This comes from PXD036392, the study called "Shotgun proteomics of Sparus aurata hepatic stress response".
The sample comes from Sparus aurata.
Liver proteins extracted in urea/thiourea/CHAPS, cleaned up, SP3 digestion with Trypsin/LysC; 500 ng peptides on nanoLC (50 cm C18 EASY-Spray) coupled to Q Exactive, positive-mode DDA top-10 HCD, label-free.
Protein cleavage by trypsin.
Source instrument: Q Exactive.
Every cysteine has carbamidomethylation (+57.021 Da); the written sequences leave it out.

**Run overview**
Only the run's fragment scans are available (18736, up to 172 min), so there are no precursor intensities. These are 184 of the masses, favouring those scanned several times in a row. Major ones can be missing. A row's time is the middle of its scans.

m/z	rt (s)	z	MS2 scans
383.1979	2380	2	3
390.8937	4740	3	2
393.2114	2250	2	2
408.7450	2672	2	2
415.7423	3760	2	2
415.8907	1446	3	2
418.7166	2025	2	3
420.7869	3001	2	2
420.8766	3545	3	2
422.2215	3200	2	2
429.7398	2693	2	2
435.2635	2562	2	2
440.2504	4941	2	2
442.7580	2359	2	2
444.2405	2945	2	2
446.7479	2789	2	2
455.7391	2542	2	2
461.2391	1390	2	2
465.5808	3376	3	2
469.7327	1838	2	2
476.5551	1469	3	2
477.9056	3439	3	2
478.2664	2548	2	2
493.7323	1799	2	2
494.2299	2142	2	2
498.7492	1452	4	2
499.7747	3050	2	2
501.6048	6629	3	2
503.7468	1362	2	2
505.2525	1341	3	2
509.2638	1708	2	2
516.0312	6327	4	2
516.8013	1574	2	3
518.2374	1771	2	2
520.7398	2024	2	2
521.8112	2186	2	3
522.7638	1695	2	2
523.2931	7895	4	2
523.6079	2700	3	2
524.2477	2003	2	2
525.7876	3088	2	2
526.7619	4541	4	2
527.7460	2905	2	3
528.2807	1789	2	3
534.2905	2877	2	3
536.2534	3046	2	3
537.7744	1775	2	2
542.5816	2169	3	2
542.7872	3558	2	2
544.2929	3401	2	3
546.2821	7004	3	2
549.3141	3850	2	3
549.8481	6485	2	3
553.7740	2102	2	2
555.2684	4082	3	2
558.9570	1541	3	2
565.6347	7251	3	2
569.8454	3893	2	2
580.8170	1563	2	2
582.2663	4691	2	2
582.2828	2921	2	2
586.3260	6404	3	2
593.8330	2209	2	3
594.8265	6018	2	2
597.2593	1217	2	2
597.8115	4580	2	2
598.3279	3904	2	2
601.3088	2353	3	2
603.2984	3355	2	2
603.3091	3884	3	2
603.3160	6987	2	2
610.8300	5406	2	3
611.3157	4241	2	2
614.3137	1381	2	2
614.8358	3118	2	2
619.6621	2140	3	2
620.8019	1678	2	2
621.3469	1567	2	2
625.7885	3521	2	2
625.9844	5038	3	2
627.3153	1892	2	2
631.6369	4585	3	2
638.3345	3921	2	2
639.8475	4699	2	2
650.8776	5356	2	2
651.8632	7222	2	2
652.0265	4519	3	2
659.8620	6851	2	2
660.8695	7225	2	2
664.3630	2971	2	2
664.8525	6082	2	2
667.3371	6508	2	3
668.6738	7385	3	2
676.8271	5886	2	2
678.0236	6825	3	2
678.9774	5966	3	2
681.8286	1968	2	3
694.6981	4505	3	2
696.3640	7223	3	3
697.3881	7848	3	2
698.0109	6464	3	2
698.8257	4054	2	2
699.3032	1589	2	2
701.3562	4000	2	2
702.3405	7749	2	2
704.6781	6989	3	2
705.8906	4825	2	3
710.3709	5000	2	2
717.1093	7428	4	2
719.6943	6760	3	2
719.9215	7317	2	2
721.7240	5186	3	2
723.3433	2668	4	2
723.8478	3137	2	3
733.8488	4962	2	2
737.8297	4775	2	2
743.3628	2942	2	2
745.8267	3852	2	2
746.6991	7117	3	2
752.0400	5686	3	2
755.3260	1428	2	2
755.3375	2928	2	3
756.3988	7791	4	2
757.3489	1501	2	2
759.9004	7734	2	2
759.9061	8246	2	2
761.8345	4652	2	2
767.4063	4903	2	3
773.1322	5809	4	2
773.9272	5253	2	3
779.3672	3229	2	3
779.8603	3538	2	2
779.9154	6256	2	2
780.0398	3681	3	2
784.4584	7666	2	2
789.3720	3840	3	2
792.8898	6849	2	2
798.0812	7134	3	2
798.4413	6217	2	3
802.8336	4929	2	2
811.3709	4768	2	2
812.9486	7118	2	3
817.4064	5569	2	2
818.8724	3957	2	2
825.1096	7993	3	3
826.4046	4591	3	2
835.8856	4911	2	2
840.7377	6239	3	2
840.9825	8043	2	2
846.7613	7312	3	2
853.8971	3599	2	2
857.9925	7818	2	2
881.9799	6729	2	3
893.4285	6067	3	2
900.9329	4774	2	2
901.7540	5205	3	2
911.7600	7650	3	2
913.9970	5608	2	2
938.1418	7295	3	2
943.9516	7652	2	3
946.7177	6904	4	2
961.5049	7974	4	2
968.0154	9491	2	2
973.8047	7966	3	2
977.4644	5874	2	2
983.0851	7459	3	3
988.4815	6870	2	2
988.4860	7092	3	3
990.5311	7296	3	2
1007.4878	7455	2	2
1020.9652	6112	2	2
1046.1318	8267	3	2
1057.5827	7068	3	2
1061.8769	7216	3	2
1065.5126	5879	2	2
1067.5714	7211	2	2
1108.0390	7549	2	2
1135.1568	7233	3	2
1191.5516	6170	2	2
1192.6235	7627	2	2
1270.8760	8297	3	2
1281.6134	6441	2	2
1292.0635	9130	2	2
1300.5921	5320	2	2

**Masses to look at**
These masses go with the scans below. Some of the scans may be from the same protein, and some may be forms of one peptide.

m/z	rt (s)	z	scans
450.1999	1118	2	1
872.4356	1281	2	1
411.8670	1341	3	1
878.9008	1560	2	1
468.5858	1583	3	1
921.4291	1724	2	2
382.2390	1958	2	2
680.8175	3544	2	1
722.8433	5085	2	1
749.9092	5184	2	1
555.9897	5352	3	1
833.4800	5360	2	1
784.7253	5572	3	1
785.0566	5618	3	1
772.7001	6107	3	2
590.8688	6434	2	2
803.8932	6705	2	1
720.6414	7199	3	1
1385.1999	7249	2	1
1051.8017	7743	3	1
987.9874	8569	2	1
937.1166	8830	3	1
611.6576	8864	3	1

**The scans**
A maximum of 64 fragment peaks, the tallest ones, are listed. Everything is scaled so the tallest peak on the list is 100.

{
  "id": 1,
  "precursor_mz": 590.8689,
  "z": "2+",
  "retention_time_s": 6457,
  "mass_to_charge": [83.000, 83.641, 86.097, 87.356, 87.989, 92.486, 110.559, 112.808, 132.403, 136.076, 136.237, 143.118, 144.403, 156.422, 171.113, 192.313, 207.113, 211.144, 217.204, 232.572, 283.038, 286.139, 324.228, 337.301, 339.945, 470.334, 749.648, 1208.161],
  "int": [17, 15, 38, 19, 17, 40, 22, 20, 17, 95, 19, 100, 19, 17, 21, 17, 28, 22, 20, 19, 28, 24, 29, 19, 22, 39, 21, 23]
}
Proposed sequence: AVDAQLLPLIK (0.90)
From: Large ribosomal subunit protein eL6 (RPL6, A0A671YLF6)
Assigned peaks: Imm-L/I at 86.097, a2 at 143.118, b2 at 171.113, b3 at 286.139, internal LLP at 324.228, y4 at 470.334

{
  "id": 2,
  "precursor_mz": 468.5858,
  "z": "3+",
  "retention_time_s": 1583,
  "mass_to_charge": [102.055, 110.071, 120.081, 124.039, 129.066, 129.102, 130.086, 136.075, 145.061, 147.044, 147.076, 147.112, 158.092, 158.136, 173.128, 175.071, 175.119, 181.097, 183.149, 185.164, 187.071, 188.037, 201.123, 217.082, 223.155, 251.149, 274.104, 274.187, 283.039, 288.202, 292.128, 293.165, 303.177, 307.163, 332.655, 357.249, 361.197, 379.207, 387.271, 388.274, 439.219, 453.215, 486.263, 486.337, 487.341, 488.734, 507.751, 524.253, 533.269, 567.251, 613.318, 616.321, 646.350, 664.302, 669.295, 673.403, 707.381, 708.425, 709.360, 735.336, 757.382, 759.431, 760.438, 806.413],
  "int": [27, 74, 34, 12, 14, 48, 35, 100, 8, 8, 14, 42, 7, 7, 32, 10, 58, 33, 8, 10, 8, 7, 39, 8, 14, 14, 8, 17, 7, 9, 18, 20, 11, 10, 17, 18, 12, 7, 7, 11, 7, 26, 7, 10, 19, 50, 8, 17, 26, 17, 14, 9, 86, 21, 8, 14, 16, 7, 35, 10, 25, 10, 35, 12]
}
Proposed sequence: HLQPHYEAAPLK (0.99)
From: E3 ubiquitin/ISG15 ligase TRIM25-like (A0A671WPJ5)
Assigned peaks: Imm-E at 102.055, Imm-H at 110.071, y1-H2O at 129.102, y1-NH3 at 130.086, Imm-Y at 136.075, y1 at 147.112, a2 at 223.155, b2 at 251.149, b5(2+) at 307.163, y3 at 357.249, b3-H2O at 361.197, b3 at 379.207, b7(2+) at 453.215, b8(2+) at 488.734, b9(2+) at 524.253, b5 at 613.318, internal PHYEAA at 669.295

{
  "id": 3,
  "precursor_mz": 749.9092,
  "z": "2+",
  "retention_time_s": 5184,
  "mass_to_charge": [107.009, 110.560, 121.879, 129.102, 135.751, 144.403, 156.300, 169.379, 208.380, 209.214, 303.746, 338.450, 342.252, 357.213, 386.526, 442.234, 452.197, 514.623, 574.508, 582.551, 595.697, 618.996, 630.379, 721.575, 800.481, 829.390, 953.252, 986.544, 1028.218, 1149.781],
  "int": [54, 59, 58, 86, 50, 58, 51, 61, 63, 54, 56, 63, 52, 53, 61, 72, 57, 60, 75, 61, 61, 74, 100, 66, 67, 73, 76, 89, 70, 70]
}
Proposed sequence: VGVEQGEGLGVVDLK (0.60)
From: Fumarylacetoacetate hydrolase domain containing 2A (FAHD2A, A0A671U587), if the peptide is right
Assigned peaks: a2 at 129.102, y3-H2O at 357.213, y6 at 630.379, y8 at 800.481, y10 at 986.544

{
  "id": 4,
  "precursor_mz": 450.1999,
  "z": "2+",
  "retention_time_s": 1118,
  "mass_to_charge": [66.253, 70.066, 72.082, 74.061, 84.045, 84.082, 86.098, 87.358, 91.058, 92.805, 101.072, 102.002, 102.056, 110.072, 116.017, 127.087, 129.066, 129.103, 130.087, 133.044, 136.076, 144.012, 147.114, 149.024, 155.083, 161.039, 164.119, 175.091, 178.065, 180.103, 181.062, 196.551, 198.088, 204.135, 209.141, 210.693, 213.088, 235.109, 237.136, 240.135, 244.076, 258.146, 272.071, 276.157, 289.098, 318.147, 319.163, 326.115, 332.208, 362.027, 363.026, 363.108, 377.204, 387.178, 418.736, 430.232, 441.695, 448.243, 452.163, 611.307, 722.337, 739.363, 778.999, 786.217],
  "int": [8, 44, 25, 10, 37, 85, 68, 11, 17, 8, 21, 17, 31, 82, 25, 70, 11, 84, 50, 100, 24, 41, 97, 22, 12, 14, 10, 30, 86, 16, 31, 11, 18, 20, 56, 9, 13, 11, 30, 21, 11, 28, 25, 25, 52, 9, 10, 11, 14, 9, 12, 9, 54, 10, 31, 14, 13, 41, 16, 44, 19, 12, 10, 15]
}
Proposed sequence: CQYATEK (0.99)
From: Fructose-bisphosphate aldolase B (aldob, P53447)
Assigned peaks: Imm-T at 74.061, Imm-E-H2O at 84.045, Imm-K-NH3 at 84.082, Imm-Q at 101.072, Imm-E at 102.056, y1-H2O at 129.103, y1-NH3 at 130.087, a1 at 133.044, Imm-Y at 136.076, y1 at 147.114, y2-H2O at 258.146, b2-NH3 at 272.071, y2 at 276.157, b2 at 289.098, y3 at 377.204, y4-H2O at 430.232, y4 at 448.243, b3 at 452.163, y5 at 611.307, y6-NH3 at 722.337, y6 at 739.363

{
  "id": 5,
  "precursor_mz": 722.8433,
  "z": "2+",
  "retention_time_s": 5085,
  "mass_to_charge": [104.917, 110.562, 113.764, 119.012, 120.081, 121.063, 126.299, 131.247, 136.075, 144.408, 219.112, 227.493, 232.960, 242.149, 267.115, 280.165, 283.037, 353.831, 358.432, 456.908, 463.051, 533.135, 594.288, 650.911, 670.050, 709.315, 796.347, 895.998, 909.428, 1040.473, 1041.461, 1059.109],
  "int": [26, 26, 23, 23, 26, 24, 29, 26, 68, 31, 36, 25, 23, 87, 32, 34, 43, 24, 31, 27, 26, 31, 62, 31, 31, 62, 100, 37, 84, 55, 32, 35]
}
Proposed sequence: GALYMISDASGTMK (0.90)
From: Scinderin like b (scinlb, A0A671XSL8)
Assigned peaks: Imm-Y at 136.075, b3 at 242.149, y6 at 594.288, y7 at 709.315, y8 at 796.347, y9 at 909.428, y10 at 1040.473

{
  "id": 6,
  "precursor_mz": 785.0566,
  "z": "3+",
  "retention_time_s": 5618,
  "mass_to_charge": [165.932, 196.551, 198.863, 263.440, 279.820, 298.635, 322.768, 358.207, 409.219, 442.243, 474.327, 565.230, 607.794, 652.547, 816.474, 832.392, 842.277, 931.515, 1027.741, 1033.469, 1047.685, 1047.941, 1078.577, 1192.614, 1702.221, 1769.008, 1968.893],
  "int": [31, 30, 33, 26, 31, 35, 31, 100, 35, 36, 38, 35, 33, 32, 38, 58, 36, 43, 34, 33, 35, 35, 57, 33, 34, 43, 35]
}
Proposed sequence: AISHPYYNSQNFN(+0.98)NDITLLK (0.85)
From: chymotrypsin (CHTRI, Q0GYP6)
Assigned peaks: b4 at 409.219, y4 at 474.327, y7 at 816.474, b7 at 832.392, y8 at 931.515, b9 at 1033.469, y9 at 1078.577, y10 at 1192.614

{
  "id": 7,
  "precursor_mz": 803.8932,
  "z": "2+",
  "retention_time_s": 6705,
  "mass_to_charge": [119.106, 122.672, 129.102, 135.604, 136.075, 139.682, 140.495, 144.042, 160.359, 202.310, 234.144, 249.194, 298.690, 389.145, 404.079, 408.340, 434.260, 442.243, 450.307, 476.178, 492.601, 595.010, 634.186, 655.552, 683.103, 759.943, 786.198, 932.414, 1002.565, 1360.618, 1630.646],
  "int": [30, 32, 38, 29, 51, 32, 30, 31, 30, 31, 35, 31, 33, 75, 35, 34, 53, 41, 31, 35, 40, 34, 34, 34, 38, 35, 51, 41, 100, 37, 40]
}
Proposed sequence: (-17.03)-QYNSEPIQVMSISK (0.90)
From: chymotrypsin (CHTRI, Q0GYP6)
Assigned peaks: y1-H2O at 129.102, Imm-Y at 136.075, y2 at 234.144, b3 at 389.145, y4 at 434.260, b4 at 476.178, y9 at 1002.565

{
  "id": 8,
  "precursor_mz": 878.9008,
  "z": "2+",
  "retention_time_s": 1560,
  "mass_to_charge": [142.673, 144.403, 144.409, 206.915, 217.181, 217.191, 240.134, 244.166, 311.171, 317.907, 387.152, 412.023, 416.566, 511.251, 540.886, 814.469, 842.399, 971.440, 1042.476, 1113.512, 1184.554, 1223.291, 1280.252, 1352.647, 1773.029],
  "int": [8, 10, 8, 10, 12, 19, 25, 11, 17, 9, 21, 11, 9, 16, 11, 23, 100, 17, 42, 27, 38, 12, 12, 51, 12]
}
Proposed sequence: ESSTPAAAAEPSPQEER (0.90)
From: NHERF family PDZ scaffold protein 4b (nherf4b, A0A671U7C5)
Assigned peaks: internal PAA at 240.134, internal PAAA at 311.171, b4-H2O at 387.152, internal PAAAAE at 511.251, y7 at 842.399, y8 at 971.440, y9 at 1042.476, y10 at 1113.512, y11 at 1184.554, y13 at 1352.647

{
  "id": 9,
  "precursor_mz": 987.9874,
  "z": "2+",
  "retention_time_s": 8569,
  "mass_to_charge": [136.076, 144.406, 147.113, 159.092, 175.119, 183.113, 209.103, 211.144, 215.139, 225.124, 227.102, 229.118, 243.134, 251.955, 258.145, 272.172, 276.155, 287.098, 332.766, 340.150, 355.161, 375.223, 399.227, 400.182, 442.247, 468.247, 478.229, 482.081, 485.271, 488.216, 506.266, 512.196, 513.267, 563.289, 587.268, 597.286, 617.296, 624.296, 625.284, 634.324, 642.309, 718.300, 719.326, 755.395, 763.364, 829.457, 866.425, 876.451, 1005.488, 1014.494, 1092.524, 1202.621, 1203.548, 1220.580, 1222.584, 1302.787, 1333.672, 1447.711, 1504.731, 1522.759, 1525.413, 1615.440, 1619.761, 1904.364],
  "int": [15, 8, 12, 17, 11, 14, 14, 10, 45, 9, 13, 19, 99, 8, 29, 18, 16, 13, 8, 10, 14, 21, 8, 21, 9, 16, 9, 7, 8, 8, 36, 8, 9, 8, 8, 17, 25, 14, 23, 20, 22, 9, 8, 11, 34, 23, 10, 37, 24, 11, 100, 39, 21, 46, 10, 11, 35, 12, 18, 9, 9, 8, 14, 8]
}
Proposed sequence: LELN(+0.98)GNLQSELEQMVEK (0.99)
From: Fatty acid synthase (FASN, A0A671VHI6)
Assigned peaks: y1 at 147.113, a2 at 215.139, b2-H2O at 225.124, internal LN(+0.98) at 229.118, b2 at 243.134, y2-H2O at 258.145, y2 at 276.155, internal N(+0.98)GN at 287.098, y3 at 375.223, internal LN(+0.98)GN at 400.182, internal EQMV at 488.216, y4 at 506.266, y5-NH3 at 617.296, b6-H2O at 624.296, b6-NH3 at 625.284, y5 at 634.324, b6 at 642.309, b7 at 755.395, y6 at 763.364, b8-NH3 at 866.425, y7 at 876.451, y8 at 1005.488, y9 at 1092.524, y10-NH3 at 1203.548, y10 at 1220.580, y11 at 1333.672, y12 at 1447.711, y13 at 1504.731, y14 at 1619.761

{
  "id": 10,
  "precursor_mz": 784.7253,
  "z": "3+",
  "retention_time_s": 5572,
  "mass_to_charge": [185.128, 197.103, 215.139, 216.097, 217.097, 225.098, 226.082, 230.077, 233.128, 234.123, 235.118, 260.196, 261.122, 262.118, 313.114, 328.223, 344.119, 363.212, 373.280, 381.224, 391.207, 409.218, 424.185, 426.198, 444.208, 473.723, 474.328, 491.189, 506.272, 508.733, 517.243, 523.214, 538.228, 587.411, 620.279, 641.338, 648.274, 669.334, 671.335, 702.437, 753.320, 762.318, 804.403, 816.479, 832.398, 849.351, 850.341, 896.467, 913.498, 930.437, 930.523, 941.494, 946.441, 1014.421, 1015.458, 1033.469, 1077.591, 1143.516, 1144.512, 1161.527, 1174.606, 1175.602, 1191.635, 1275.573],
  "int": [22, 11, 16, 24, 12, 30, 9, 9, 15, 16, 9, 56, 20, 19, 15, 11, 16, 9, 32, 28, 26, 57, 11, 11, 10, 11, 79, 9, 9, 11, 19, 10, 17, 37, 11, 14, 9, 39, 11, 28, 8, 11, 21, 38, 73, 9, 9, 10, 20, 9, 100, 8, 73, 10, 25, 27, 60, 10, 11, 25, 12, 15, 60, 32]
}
Relative to scan 6, this peptide measures about 0.99 Da lighter. Shared peaks include scan 6's b4, b7, b9, y4 and y7. Moved by the same mass: scan 6's y8 to 930.523, y9 to 1077.591, y10 to 1191.635.
Proposed sequence: AISHPYYNSQNFNNDITLLK (0.99)
From: chymotrypsin (CHTRI, Q0GYP6)
Assigned peaks: b2 at 185.128, internal SH-CO at 197.103, internal IT at 215.139, internal SQ at 216.097, internal SH at 225.098, internal ND at 230.077, internal PY-CO at 233.128, internal NF-CO at 234.123, internal HP at 235.118, y2 at 260.196, internal PY at 261.122, internal NF at 262.118, internal ITL at 328.223, internal NND at 344.119, y3 at 373.280, a4 at 381.224, b4-H2O at 391.207, b4 at 409.218, internal PYY at 424.185, internal NDIT at 444.208, b8(2+) at 473.723, y4 at 474.328, internal FNND at 491.189, b5 at 506.272, b9(2+) at 517.243, internal PYYN at 538.228, y5 at 587.411, a6 at 641.338, b6 at 669.334, y6 at 702.437, internal PYYNSQ at 753.320, a7 at 804.403, y7 at 816.479, b7 at 832.398, y8-NH3 at 913.498, y8 at 930.523, b8 at 946.441, b9-H2O at 1015.458, b9 at 1033.469, y9 at 1077.591, b10-H2O at 1143.516, b10-NH3 at 1144.512, b10 at 1161.527, y10-NH3 at 1174.606, y10-NH3 isotope at 1175.602, y10 at 1191.635, b11 at 1275.573

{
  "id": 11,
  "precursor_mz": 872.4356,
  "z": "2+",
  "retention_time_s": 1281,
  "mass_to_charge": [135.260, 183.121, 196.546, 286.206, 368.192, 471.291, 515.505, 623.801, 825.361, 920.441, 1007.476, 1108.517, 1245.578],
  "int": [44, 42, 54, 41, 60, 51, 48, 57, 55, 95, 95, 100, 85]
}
Proposed sequence: SVAAGLHTSSTSPTGQSR (0.60)
From: Lamin L3 (lmnl3, A0A671UES5), if the peptide is right
Assigned peaks: b5-H2O at 368.192, y9 at 920.441, y10 at 1007.476, y11 at 1108.517, y12 at 1245.578

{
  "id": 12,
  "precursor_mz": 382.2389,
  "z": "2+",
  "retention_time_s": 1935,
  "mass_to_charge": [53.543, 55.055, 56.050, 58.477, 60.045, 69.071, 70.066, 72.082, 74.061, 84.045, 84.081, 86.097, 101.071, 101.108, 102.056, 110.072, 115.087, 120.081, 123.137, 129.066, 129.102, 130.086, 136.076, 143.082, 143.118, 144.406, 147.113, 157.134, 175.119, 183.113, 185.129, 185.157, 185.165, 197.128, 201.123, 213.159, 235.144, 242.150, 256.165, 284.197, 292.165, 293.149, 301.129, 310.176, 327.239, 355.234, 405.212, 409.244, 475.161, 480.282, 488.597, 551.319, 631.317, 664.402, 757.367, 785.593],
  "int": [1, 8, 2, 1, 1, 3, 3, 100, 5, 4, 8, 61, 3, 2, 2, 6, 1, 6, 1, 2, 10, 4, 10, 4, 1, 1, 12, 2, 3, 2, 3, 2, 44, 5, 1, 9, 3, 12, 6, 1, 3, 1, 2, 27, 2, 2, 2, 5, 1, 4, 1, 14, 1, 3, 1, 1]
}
Proposed sequence: VLAAVYK (0.95)
From: Fructose-bisphosphate aldolase B (aldob, P53447)
Assigned peaks: Imm-V at 72.082, Imm-K-NH3 at 84.081, Imm-L/I at 86.097, Imm-K at 101.108, internal AA-CO at 115.087, y1-H2O at 129.102, y1-NH3 at 130.086, Imm-Y at 136.076, internal AA at 143.082, y1 at 147.113, internal LA-CO at 157.134, internal LA at 185.129, a2 at 185.165, b2 at 213.159, internal AAV at 242.150, internal LAA at 256.165, b3 at 284.197, y2-H2O at 292.165, y2-NH3 at 293.149, y2 at 310.176, a4 at 327.239, b4 at 355.234, internal AAVY at 405.212, y3 at 409.244, y4 at 480.282, y5 at 551.319, y6 at 664.402

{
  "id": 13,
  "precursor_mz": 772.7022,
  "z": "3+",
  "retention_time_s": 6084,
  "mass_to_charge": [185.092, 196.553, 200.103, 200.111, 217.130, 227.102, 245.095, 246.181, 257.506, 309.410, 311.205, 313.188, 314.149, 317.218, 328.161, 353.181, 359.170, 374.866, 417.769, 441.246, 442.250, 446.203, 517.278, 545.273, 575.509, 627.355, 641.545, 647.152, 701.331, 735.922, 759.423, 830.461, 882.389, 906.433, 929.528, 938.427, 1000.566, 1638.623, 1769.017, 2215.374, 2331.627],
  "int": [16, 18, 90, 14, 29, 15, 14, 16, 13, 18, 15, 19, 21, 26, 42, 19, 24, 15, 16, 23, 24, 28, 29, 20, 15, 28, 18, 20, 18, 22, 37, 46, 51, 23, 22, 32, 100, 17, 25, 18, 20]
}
Proposed sequence: none found

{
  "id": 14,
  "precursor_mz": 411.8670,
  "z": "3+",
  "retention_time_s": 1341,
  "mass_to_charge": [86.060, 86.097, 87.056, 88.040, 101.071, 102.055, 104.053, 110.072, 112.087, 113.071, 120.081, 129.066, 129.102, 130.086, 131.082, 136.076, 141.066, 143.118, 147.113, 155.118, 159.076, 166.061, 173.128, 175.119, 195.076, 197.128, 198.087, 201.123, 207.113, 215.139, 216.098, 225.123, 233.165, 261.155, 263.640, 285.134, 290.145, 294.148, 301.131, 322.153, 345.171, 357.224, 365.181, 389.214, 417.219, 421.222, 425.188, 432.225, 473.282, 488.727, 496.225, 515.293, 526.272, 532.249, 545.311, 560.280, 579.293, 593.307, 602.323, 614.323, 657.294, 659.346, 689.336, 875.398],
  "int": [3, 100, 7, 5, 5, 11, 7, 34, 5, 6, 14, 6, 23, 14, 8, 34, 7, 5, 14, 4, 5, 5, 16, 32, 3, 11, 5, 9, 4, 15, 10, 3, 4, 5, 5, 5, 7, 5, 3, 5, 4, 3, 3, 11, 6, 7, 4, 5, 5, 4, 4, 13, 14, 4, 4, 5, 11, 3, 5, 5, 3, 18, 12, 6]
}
Proposed sequence: LSGTGEYHVDR (0.99)
From: Si:dkey-28n18.9 (si:dkey-28n18.9, A0A671Y5N0)
Assigned peaks: Imm-L/I at 86.097, Imm-D at 88.040, Imm-E at 102.055, Imm-H at 110.072, Imm-R-NH3 at 112.087, internal GT-CO at 131.082, Imm-Y at 136.076, internal GT-H2O at 141.066, internal GT at 159.076, a2 at 173.128, y1 at 175.119, internal GTG-H2O at 198.087, b2 at 201.123, internal GTG at 216.098, y4(2+) at 263.640, y2 at 290.145, internal YH at 301.131, y5(2+) at 345.171, y3 at 389.214, y8(2+) at 488.727, y4 at 526.272, y5 at 689.336, y7 at 875.398

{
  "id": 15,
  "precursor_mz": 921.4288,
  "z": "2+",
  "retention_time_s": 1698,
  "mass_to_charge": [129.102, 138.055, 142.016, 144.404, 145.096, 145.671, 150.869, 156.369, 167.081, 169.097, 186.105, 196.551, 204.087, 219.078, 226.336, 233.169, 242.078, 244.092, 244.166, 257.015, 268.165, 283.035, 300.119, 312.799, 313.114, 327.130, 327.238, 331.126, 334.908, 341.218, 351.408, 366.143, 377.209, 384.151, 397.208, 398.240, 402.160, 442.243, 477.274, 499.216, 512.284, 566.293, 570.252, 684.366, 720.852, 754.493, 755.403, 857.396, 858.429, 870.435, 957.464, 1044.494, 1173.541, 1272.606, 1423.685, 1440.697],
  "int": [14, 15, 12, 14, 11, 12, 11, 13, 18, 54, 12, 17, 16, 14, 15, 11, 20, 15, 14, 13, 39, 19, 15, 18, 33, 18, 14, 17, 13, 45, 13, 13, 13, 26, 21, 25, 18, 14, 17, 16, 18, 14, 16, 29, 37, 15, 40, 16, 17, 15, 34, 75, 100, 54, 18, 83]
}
Proposed sequence: AAN(+0.98)GSPAVESSDATANGPPK (0.95)
From: Valine--tRNA ligase (VARS1, A0A671YKS2)
Assigned peaks: y1-H2O at 129.102, internal PA at 169.097, internal AN(+0.98)G at 244.092, y2 at 244.166, internal PAV at 268.165, internal AN(+0.98)GS at 331.126, y3 at 341.218, b5-H2O at 384.151, internal PAVE at 397.208, y4 at 398.240, b5 at 402.160, b6 at 499.216, y5 at 512.284, y6-NH3 at 566.293, b7 at 570.252, y7 at 684.366, y15(2+) at 720.852, y8 at 755.403, y9 at 870.435, y10 at 957.464, y11 at 1044.494, y12 at 1173.541, y13 at 1272.606, y15 at 1440.697

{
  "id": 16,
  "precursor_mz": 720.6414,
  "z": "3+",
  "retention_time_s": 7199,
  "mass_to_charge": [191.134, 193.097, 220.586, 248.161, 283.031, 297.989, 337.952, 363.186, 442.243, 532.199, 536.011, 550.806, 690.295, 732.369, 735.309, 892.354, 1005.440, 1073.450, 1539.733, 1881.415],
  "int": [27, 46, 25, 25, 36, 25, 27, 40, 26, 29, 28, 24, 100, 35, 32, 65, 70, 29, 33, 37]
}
Proposed sequence: GYFDEGMNQILSDPDDDTK (0.90)
From: Epiplakin 1 (EPPK1, A0A671YTV5)
Assigned peaks: a2 at 193.097, y2 at 248.161, y3 at 363.186, y6 at 690.295, y8 at 892.354, y9 at 1005.440

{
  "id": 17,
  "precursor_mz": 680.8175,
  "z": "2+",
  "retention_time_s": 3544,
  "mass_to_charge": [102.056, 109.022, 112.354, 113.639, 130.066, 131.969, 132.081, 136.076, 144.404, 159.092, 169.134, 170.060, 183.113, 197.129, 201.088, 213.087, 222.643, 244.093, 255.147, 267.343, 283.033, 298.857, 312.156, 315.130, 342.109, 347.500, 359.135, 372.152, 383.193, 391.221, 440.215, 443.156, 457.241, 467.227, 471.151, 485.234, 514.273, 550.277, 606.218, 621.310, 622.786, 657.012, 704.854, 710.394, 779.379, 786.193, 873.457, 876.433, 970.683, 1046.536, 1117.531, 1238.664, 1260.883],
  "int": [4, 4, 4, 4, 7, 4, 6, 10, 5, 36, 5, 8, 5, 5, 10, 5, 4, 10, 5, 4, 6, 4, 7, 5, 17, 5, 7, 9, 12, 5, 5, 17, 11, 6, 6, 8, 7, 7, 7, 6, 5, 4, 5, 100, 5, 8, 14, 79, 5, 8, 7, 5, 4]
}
Proposed sequence: WGDEYPVANGPR (0.90)
From: Carbonic anhydrase (cahz, A0A671VMP8)
Assigned peaks: Imm-E at 102.056, Imm-Y at 136.076, Imm-W at 159.092, y2-NH3 at 255.147, b3 at 359.135, y5 at 514.273, y7 at 710.394, y8 at 873.457, y10 at 1117.531

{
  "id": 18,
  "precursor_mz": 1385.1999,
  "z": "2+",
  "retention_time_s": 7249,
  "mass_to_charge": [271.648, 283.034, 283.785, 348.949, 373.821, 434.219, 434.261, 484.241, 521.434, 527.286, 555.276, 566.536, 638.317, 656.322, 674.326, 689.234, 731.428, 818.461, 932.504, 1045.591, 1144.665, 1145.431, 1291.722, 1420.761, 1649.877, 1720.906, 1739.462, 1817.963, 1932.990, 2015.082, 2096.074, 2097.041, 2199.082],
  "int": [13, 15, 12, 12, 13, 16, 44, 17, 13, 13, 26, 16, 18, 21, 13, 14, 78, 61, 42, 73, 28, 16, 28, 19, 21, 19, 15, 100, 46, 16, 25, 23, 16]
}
Proposed sequence: GLETTATYDPATQEFVLNSPTVSSIK (0.99)
From: Acyl-coenzyme A oxidase (ACOX1, A0A671YH45)
Assigned peaks: y4 at 434.261, b5-H2O at 484.241, b6-H2O at 555.276, b7-H2O at 656.322, b7 at 674.326, y7 at 731.428, y8 at 818.461, y9 at 932.504, y10 at 1045.591, y11 at 1144.665, y12 at 1291.722, y13 at 1420.761, y15 at 1649.877, y16 at 1720.906, y17 at 1817.963, y18 at 1932.990, y19 at 2096.074

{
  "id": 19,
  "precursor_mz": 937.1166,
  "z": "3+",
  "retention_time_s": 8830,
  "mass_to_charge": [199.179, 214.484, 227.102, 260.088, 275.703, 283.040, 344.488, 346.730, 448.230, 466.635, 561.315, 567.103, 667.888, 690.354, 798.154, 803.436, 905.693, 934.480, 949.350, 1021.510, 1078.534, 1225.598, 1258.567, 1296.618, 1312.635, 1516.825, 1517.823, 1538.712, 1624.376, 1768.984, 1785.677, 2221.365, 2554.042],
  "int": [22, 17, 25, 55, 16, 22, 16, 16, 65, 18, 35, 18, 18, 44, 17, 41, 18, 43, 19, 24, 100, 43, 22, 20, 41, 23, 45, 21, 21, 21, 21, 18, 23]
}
Proposed sequence: SGDLLASGTISGPDPESFGSMLELSWR (0.90)
From: Fumarylacetoacetase (FAH, A0A671THB9)
Assigned peaks: internal PE at 227.102, b3 at 260.088, y3 at 448.230, y4 at 561.315, y5 at 690.354, y6 at 803.436, y7 at 934.480, y8 at 1021.510, y9 at 1078.534, y10 at 1225.598, y11 at 1312.635, y13 at 1538.712

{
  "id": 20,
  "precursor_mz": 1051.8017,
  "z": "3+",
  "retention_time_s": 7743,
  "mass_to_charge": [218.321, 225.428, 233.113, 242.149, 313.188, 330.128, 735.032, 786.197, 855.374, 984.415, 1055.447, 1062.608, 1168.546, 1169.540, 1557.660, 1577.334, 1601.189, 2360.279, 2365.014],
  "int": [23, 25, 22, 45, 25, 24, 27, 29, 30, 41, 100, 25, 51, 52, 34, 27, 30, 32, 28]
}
Proposed sequence: LQAYLEEHEDDVDVDDVLAEDTEDFTK (0.90)
From: SAP domain containing ribonucleoprotein (sarnp, A0A671UZD7)
Assigned peaks: b2 at 242.149, b3 at 313.188, internal DDV at 330.128, y7 at 855.374, y8 at 984.415, y9 at 1055.447, y10 at 1168.546, y10 isotope at 1169.540, b13 at 1557.660

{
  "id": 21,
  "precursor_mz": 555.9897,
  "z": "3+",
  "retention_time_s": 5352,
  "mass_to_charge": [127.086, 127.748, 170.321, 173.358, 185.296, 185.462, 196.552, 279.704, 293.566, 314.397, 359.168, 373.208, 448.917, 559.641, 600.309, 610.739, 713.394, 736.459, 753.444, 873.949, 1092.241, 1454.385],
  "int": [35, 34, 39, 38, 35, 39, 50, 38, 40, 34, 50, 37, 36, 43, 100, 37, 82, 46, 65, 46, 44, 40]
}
Proposed sequence: RSDIQLLSPVLAPEK (0.90)
From: Fumarylacetoacetate hydrolase domain containing 2A (FAHD2A, A0A671U587)
Assigned peaks: b3 at 359.168, y3 at 373.208, b5 at 600.309, b6 at 713.394, y7 at 753.444

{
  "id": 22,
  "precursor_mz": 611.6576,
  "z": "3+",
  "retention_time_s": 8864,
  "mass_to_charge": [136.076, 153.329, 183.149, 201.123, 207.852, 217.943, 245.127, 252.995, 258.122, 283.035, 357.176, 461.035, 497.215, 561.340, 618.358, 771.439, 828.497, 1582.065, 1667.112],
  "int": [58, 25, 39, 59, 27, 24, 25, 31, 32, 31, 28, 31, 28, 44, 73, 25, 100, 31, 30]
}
Proposed sequence: DIQAWEYVPLGPFLGK (0.90)
From: Fumarylacetoacetase (FAH, A0A671THB9)
Assigned peaks: Imm-Y at 136.076, a2 at 201.123, internal PF at 245.127, internal AW at 258.122, b3 at 357.176, y5 at 561.340, y6 at 618.358, y8 at 828.497

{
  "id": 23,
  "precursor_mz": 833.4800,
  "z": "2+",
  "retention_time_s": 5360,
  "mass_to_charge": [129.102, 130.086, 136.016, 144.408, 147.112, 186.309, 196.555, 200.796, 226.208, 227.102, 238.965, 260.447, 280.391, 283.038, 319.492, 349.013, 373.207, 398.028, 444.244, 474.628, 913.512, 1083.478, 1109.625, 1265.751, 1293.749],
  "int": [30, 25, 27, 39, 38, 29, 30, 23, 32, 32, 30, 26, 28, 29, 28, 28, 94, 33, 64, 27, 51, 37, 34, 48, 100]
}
Proposed sequence: RSDIQLLSPVLAPEK (0.90)
From: Fumarylacetoacetate hydrolase domain containing 2A (FAHD2A, A0A671U587)
Assigned peaks: y1-H2O at 129.102, y1-NH3 at 130.086, y1 at 147.112, internal PE at 227.102, y3 at 373.207, y4 at 444.244, b8 at 913.512, b10 at 1109.625, a12 at 1265.751, b12 at 1293.749

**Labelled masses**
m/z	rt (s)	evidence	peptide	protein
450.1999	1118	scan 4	CQYATEK	aldob
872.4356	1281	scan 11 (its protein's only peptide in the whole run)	SVAAGLHTSSTSPTGQSR (uncertain)	lmnl3, if the peptide is right (rests on one peptide)
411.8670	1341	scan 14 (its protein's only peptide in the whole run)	LSGTGEYHVDR	si:dkey-28n18.9 (rests on one peptide)
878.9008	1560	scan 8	ESSTPAAAAEPSPQEER	nherf4b
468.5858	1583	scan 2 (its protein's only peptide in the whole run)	HLQPHYEAAPLK	E3 ubiquitin/ISG15 ligase TRIM25-like (A0A671WPJ5) (rests on one peptide)
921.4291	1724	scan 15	AAN(+0.98)GSPAVESSDATANGPPK	VARS1
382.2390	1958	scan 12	VLAAVYK	aldob
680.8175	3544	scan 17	WGDEYPVANGPR	cahz
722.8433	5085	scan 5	GALYMISDASGTMK	scinlb
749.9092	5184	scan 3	VGVEQGEGLGVVDLK (uncertain)	FAHD2A, if the peptide is right
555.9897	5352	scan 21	RSDIQLLSPVLAPEK	FAHD2A
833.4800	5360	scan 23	RSDIQLLSPVLAPEK	FAHD2A
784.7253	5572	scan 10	AISHPYYNSQNFNNDITLLK	CHTRI
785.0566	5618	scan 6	AISHPYYNSQNFN(+0.98)NDITLLK	CHTRI
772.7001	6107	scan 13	unlabelled	-
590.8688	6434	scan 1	AVDAQLLPLIK	RPL6
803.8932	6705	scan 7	(-17.03)-QYNSEPIQVMSISK	CHTRI
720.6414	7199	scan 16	GYFDEGMNQILSDPDDDTK	EPPK1
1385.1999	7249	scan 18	GLETTATYDPATQEFVLNSPTVSSIK	ACOX1
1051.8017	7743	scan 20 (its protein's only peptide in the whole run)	LQAYLEEHEDDVDVDDVLAEDTEDFTK	sarnp (rests on one peptide)
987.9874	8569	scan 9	LELN(+0.98)GNLQSELEQMVEK	FASN
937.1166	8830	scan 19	SGDLLASGTISGPDPESFGSMLELSWR	FAH
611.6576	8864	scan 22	DIQAWEYVPLGPFLGK	FAH

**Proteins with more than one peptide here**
- Scans 4 and 12: 2 peptides of Fructose-bisphosphate aldolase B (aldob, P53447). These scans cover residues 202-215 of its 364 residues.
- Scans 6, 7 and 10: 2 peptides of chymotrypsin (CHTRI, Q0GYP6). These scans cover residues 91-124 of its 261 residues.
- Scans 19 and 22: 2 peptides of Fumarylacetoacetase (FAH, A0A671THB9). These scans cover residues 238-253 and 342-368 of its 418 residues.